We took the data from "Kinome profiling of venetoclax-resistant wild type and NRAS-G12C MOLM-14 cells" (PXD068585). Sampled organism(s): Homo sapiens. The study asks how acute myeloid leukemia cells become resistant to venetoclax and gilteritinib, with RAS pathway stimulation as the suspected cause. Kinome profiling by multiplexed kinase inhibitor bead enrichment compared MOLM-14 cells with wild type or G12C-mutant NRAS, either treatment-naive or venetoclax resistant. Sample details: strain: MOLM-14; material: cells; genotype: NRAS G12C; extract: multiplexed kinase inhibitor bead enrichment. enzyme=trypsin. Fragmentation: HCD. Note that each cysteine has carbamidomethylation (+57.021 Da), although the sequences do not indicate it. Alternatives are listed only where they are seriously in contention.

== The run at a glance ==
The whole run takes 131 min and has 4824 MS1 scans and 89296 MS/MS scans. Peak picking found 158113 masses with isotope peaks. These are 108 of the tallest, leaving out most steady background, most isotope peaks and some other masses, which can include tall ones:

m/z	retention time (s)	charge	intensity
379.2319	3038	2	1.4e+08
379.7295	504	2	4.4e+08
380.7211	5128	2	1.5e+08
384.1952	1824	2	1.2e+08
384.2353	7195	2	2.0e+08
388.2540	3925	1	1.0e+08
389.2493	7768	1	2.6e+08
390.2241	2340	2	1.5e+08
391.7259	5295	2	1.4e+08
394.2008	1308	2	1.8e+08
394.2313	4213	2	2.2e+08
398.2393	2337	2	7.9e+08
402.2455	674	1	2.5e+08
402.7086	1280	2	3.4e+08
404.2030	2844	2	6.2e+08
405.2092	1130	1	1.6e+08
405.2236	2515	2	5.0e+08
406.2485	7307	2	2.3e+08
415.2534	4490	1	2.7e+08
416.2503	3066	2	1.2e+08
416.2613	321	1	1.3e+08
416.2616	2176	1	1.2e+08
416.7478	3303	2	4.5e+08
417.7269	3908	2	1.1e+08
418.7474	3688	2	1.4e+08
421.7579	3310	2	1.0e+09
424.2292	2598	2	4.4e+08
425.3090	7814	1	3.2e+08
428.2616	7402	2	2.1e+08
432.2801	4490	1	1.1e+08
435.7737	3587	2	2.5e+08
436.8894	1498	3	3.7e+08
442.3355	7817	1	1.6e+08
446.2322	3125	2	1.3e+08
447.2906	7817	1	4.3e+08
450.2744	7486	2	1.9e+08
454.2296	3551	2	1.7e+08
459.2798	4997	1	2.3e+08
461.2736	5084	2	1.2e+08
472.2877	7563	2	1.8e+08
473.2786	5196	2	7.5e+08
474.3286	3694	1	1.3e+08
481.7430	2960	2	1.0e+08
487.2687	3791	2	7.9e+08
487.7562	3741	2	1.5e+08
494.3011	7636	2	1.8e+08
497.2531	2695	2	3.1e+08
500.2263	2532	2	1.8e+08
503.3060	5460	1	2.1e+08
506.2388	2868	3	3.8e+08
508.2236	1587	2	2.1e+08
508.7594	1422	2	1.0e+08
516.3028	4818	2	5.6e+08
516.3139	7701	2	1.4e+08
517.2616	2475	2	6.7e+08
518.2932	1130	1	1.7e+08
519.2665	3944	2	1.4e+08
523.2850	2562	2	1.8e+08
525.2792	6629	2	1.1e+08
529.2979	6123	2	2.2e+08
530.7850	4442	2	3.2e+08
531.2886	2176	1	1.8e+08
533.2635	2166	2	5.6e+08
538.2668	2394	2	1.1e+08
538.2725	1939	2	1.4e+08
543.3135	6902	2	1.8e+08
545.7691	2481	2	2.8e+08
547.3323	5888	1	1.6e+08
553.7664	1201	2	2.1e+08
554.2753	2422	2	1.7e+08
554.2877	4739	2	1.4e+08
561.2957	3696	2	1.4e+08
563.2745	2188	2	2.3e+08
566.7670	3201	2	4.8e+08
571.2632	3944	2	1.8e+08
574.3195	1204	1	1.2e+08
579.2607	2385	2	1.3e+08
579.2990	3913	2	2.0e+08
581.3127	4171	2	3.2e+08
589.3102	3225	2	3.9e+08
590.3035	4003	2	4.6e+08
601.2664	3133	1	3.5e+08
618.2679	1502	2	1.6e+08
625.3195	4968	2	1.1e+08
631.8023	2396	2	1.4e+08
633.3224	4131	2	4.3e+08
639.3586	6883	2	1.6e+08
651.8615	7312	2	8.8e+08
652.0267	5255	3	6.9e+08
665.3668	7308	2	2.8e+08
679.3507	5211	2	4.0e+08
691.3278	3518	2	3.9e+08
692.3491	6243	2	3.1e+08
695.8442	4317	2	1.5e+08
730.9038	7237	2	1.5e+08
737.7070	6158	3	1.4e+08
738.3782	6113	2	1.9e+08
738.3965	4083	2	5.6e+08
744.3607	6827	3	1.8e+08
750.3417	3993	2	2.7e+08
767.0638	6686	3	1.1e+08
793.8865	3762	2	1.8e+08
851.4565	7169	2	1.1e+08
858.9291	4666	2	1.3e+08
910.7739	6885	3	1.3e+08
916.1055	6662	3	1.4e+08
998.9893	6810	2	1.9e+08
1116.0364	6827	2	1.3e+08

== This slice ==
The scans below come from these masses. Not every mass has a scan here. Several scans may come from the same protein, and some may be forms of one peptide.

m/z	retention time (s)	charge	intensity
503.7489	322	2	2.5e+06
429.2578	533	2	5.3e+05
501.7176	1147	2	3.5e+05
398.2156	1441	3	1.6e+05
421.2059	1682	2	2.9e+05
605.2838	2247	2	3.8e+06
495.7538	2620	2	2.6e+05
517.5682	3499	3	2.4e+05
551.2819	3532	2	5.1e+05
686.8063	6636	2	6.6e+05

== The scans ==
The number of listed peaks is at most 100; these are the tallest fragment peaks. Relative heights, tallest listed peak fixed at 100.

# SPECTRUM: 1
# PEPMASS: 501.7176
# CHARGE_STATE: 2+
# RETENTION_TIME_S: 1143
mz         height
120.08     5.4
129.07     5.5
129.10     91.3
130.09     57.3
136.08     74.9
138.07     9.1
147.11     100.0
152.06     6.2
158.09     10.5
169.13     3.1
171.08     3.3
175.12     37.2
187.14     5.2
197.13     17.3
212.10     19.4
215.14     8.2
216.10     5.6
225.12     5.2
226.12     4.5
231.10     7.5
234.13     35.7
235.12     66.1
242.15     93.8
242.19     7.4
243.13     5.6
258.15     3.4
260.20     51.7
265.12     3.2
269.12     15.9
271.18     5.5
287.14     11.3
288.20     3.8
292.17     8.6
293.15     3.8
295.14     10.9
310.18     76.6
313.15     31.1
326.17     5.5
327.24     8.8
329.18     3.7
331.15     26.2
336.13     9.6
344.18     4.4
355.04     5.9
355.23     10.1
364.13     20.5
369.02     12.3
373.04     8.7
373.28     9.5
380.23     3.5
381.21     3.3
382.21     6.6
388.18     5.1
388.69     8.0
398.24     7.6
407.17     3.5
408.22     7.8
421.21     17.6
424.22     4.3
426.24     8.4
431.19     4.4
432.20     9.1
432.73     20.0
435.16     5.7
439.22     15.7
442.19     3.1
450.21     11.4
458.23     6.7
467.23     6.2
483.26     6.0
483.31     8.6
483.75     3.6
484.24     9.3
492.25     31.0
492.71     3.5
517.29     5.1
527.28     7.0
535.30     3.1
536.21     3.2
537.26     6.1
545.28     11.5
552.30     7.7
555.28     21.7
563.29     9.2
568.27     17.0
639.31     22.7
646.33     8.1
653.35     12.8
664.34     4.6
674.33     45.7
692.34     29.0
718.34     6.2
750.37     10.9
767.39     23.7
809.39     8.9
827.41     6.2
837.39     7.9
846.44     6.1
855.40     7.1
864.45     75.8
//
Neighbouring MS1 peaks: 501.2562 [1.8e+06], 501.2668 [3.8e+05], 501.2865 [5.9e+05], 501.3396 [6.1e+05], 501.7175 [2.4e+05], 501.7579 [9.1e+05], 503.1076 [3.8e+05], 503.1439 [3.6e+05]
Best candidate: (pyro)-QDHATYER
Match probability: 0.90
Interpreted peaks:
mz,ion
175.12,y1+
467.23,y3+
568.27,y4+
639.31,y5+
388.69,y6++
364.13,b3+
435.16,b4+
536.21,b5+
158.09,y1-NH3+
287.14,y2-NH3+
336.13,a3+
407.17,a4+
492.71,p-H2O++
136.08,Imm-Y
Another precursor seems to contribute: HPNTIEYK (2+, m/z 501.26): y1+ 147.11, b2+ 235.12, y2+ 310.18, y3+ 439.22, b4+ 450.21, y4+ 552.30, b5+ 563.29, y5+ 653.35, b6+ 692.34, y6+ 767.39, b7+ 855.40, y7+ 864.45

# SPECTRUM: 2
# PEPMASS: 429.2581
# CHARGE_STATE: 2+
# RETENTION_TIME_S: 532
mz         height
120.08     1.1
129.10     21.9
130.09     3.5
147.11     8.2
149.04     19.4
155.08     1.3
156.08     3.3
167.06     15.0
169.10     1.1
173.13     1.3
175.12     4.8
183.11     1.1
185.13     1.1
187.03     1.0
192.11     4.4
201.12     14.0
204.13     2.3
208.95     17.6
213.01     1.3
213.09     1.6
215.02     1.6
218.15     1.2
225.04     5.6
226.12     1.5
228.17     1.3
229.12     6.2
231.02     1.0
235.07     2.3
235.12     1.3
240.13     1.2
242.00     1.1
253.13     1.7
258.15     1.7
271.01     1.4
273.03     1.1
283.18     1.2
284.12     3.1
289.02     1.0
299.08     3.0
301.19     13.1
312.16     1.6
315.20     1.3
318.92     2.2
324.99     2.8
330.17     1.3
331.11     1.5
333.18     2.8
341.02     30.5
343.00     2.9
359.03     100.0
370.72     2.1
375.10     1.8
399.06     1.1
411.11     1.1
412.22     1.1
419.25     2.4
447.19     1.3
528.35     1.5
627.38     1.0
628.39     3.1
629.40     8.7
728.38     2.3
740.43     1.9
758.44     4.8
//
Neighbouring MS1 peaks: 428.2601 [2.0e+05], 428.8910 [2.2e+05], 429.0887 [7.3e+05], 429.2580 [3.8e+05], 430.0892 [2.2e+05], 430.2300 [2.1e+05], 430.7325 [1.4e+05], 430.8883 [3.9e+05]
Best candidate: VETVKPGK
Match probability: 0.99
Interpreted peaks:
mz,ion
147.11,y1+
204.13,y2+
301.19,y3+
528.35,y5+
629.40,y6+
315.20,y6++
758.44,y7+
229.12,b2+
330.17,b3+
129.10,y1-H2O+
130.09,y1-NH3+
283.18,y3-H2O+
740.43,y7-H2O+
370.72,y7-H2O++
312.16,b3-H2O+
201.12,a2+

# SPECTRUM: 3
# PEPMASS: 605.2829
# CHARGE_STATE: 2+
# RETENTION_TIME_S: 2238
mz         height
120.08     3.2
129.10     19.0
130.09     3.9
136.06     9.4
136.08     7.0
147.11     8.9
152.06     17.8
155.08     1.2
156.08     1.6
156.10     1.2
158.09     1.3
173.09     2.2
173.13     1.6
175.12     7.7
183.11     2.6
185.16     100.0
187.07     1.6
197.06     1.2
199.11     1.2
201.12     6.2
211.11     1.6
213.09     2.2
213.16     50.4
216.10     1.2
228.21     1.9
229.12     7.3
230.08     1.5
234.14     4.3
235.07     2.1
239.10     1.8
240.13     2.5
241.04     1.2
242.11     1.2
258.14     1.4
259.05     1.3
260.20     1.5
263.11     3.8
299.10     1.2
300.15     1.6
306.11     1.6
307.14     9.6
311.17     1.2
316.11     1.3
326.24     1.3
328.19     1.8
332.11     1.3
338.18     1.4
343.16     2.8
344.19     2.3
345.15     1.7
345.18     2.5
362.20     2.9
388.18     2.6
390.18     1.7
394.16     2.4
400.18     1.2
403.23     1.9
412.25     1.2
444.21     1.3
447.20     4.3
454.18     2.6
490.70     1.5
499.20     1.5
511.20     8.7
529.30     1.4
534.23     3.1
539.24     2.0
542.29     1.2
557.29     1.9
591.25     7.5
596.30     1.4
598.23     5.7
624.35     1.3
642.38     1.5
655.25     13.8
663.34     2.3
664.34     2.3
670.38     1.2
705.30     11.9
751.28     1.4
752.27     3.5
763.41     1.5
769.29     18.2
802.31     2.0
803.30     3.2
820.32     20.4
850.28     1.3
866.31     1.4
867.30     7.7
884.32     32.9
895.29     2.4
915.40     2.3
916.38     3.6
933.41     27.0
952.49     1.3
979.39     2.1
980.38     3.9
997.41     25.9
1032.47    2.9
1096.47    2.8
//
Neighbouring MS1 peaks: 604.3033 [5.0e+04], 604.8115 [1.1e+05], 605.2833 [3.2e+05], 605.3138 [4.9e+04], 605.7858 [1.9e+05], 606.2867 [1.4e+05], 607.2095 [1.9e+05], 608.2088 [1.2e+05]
Best candidate: LVIDNGSGM(ox)CK
Match probability: 0.99
Interpreted peaks:
mz,ion
147.11,y1+
307.14,y2+
454.18,y3+
511.20,y4+
598.23,y5+
655.25,y6+
769.29,y7+
884.32,y8+
997.41,y9+
499.20,y9++
1096.47,y10+
213.16,b2+
326.24,b3+
129.10,y1-H2O+
130.09,y1-NH3+
390.18,y3-CH4SO+
447.20,y4-CH4SO+
534.23,y5-CH4SO+
591.25,y6-CH4SO+
705.30,y7-CH4SO+
751.28,y7-H2O+
752.27,y7-NH3+
820.32,y8-CH4SO+
866.31,y8-H2O+
867.30,y8-NH3+
933.41,y9-CH4SO+
979.39,y9-H2O+
980.38,y9-NH3+
490.70,y9-NH3++
1032.47,y10-CH4SO+
185.16,a2+
201.12,int ID-CO
229.12,int ID
230.08,int DN
328.19,int VID
343.16,int IDN
400.18,int IDNG

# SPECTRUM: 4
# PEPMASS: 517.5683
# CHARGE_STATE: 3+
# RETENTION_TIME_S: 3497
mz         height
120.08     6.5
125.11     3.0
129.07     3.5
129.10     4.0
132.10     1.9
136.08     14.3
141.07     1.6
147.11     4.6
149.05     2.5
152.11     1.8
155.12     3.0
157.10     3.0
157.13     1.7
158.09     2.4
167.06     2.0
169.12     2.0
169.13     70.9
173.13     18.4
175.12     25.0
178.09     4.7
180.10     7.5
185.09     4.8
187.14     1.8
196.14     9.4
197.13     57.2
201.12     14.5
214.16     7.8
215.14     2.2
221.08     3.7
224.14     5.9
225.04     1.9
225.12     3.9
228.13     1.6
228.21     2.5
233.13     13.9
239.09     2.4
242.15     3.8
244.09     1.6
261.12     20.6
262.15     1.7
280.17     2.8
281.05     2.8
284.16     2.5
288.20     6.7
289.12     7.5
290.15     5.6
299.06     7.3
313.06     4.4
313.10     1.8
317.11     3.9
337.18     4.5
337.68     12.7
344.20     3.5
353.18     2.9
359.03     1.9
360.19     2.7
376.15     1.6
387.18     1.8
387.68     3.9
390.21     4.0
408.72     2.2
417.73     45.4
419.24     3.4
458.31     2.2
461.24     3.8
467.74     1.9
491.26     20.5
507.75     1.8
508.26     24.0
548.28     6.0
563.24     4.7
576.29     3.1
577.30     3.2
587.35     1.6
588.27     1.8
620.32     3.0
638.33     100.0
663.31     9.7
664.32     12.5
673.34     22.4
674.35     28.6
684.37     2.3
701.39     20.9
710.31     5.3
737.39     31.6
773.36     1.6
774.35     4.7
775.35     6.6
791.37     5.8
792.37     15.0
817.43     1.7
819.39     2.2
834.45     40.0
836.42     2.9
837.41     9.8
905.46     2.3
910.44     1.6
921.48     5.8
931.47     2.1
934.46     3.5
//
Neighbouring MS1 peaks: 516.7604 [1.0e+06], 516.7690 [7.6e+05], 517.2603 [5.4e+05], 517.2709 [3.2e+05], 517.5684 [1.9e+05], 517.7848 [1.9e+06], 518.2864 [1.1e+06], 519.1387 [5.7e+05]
Best candidate: LM(ox)DLQSHFGTDDR
Match probability: 0.90
Interpreted peaks:
mz,ion
175.12,y1+
290.15,y2+
563.24,y5+
710.31,y6+
588.27,y10++
261.12,b2+
376.15,b3+
158.09,y1-NH3+
197.13,b2-CH4SO+
233.13,a2+
120.08,Imm-F

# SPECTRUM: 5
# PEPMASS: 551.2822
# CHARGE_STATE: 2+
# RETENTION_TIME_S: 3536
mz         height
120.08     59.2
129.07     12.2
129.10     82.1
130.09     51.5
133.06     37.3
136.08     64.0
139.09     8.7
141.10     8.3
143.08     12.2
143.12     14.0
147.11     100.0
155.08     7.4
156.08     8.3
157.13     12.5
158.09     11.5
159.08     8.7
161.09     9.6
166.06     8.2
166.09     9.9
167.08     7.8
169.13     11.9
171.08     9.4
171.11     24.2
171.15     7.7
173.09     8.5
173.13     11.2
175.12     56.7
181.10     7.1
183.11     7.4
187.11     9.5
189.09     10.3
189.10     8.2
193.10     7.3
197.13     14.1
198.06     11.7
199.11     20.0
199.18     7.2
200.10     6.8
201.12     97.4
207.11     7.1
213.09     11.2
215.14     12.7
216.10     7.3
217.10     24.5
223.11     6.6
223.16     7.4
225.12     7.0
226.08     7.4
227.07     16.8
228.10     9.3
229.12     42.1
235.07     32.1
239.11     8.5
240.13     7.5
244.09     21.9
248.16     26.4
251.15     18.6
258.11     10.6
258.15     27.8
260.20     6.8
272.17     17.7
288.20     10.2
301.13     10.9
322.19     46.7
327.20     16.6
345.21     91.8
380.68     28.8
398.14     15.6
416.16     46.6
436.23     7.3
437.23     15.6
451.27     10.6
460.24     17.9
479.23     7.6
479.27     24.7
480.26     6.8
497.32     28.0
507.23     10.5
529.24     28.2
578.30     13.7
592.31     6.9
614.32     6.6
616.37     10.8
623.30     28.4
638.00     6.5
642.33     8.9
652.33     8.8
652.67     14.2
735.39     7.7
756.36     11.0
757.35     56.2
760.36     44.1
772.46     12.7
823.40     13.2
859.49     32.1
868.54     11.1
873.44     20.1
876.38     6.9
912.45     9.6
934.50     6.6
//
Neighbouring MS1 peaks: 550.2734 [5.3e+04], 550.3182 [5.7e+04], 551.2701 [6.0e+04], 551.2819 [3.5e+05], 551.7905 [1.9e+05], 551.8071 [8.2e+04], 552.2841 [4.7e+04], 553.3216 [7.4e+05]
Best candidate: DIIHYDPTK
Match probability: 0.99
Interpreted peaks:
mz,ion
147.11,y1+
248.16,y2+
345.21,y3+
460.24,y4+
623.30,y5+
760.36,y6+
380.68,y6++
873.44,y7+
437.23,y7++
229.12,b2+
240.13,b4++
642.33,b5+
757.35,b6+
129.10,y1-H2O+
130.09,y1-NH3+
327.20,y3-H2O+
201.12,a2+
416.16,int HYD
529.24,int IHYD
136.08,Imm-Y

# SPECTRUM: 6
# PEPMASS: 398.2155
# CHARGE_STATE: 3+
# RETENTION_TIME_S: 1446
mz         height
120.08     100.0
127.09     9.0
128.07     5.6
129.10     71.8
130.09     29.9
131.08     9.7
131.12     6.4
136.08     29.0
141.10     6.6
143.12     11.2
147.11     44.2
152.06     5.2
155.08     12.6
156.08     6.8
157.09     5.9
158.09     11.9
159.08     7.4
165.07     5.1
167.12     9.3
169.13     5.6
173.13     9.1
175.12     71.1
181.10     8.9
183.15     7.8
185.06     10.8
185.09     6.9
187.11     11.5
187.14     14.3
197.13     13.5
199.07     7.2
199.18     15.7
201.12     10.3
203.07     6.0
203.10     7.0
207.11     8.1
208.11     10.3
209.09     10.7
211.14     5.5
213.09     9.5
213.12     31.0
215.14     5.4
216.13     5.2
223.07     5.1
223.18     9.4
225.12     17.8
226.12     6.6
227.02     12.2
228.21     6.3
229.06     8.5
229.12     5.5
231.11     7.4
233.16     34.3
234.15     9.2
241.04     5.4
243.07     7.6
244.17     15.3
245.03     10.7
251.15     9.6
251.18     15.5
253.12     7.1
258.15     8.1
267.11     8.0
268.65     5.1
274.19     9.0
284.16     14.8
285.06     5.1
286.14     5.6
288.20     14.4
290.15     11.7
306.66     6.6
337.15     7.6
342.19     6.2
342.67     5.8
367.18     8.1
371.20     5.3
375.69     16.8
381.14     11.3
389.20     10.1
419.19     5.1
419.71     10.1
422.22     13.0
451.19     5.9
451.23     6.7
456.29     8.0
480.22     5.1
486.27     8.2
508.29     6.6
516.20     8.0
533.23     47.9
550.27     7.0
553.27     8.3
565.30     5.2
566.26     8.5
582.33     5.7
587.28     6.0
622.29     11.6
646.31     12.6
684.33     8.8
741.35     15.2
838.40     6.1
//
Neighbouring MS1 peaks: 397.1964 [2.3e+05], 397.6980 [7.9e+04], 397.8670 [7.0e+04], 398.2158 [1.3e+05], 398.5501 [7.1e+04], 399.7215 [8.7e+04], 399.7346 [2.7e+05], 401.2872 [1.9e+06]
Best candidate: LLQPGPSEHSK
Match probability: 0.90
Interpreted peaks:
mz,ion
147.11,y1+
234.15,y2+
371.20,y3+
587.28,y5+
684.33,y6+
342.67,y6++
741.35,y7+
838.40,y8+
419.71,y8++
129.10,y1-H2O+
130.09,y1-NH3+
216.13,y2-H2O+
199.18,a2+

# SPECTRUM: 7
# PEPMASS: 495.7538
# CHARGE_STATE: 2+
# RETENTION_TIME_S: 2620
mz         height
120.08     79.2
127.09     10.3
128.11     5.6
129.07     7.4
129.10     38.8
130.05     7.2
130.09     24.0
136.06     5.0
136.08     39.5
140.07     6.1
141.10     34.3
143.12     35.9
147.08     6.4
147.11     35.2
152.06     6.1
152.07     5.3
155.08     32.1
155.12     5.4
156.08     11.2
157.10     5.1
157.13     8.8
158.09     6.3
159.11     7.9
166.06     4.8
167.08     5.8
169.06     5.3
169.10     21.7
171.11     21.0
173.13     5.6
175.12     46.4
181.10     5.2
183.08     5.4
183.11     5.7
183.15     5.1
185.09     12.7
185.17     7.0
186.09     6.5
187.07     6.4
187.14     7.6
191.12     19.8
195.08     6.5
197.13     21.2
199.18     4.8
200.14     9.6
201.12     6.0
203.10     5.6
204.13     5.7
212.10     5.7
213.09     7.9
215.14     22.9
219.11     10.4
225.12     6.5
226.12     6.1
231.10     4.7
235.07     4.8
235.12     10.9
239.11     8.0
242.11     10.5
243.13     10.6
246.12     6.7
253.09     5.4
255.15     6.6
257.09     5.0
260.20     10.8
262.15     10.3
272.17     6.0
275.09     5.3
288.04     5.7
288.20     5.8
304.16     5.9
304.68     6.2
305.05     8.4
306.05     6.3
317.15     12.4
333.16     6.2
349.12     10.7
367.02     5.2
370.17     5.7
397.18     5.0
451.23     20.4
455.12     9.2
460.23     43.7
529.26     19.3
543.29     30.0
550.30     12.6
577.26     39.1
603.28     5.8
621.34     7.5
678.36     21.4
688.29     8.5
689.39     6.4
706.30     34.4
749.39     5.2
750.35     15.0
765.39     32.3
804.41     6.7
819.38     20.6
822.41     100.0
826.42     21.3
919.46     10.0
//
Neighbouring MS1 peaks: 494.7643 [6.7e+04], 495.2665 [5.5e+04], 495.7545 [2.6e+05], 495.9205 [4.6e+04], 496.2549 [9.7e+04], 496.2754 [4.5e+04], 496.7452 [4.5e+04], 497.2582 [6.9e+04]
Best candidate: APGSGAVFER
Match probability: 0.99
Interpreted peaks:
mz,ion
175.12,y1+
304.16,y2+
451.23,y3+
550.30,y4+
621.34,y5+
678.36,y6+
765.39,y7+
822.41,y8+
919.46,y9+
460.23,y9++
169.10,b2+
226.12,b3+
370.17,b5+
158.09,y1-NH3+
141.10,a2+
242.11,int PGS
120.08,Imm-F

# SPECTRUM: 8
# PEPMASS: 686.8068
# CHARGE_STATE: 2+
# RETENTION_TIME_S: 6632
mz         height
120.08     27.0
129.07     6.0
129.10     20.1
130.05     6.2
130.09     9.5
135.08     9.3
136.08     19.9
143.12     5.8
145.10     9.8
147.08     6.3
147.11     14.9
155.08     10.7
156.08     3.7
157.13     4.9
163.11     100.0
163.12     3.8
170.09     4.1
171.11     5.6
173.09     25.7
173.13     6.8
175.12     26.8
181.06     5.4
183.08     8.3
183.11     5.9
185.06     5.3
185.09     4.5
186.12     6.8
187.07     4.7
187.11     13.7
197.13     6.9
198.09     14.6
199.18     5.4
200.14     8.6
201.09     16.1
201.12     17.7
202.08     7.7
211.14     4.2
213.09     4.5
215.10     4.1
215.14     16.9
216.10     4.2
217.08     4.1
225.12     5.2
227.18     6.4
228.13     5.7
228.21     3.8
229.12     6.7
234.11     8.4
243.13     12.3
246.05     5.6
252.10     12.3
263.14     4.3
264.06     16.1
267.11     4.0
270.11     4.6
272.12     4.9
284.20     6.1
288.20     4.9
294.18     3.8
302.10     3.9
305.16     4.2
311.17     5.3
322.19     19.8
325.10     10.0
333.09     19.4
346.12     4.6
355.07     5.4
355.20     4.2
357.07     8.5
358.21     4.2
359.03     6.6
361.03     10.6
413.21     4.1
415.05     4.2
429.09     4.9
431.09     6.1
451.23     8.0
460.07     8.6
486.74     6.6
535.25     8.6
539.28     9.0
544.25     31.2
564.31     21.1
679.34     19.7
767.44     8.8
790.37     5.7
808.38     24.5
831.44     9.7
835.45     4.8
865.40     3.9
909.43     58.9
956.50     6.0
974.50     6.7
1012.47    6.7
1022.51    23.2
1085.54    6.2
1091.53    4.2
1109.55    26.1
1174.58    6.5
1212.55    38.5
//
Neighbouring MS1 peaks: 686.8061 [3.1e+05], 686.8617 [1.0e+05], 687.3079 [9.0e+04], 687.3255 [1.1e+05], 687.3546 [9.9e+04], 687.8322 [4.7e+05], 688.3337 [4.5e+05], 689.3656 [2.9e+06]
Best candidate: not identified

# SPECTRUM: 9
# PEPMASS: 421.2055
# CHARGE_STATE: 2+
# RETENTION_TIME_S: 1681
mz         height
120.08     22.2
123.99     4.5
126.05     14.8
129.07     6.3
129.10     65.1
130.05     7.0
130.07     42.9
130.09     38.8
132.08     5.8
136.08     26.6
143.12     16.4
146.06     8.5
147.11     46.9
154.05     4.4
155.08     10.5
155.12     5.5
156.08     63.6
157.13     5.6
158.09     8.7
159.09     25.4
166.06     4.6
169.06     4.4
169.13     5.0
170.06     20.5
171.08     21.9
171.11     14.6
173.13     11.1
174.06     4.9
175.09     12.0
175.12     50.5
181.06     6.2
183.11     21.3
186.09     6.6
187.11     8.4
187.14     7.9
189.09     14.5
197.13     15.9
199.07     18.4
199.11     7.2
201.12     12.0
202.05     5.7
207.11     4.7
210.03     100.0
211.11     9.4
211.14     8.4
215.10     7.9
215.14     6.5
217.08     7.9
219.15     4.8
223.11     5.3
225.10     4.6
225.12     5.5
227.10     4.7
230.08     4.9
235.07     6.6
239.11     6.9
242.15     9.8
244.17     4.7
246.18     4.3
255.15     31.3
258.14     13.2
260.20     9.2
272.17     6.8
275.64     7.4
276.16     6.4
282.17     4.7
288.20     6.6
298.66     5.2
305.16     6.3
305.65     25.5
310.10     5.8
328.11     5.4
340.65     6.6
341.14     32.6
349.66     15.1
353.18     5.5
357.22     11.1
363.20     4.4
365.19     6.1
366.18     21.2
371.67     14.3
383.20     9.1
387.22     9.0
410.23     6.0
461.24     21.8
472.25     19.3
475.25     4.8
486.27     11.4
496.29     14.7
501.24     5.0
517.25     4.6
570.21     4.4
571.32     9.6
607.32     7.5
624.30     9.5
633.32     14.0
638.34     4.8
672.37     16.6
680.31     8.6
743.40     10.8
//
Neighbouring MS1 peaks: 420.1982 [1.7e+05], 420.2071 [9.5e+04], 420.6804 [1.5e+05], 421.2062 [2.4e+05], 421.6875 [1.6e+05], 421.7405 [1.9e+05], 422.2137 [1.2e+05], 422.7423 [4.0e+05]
Best candidate: ESELQVH
Match probability: 0.85
Interpreted peaks:
mz,ion
156.08,y1+
255.15,y2+
383.20,y3+
496.29,y4+
217.08,b2+
365.19,y3-H2O+
366.18,y3-NH3+
607.32,y5-H2O+
199.07,b2-H2O+
328.11,b3-H2O+
189.09,a2+

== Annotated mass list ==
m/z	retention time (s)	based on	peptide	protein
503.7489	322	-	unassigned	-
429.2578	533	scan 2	VETVKPGK	NOL8
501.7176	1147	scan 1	(pyro)-QDHATYER	NOL8
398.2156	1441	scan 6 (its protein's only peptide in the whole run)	LLQPGPSEHSK	RNASEL (rests on one peptide)
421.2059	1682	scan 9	ESELQVH	CEP85
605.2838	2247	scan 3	LVIDNGSGM(ox)CK	ACTG1 (or a close relative)
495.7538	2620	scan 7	APGSGAVFER	CEP85
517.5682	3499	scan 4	LM(ox)DLQSHFGTDDR	NOL8
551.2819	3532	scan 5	DIIHYDPTK	NOL8
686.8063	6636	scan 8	unassigned	-

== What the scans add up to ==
- Scans 1, 2, 4 and 5: 4 peptides of Nucleolar protein 8 (NOL8, Q76FK4). These scans cover residues 866-878, 943-959 and 1063-1070 of its 1167 residues.
- Scans 7 and 9: 2 peptides of Centrosomal protein of 85 kDa (CEP85, Q6P2H3). These scans cover residues 228-237 and 360-366 of its 762 residues.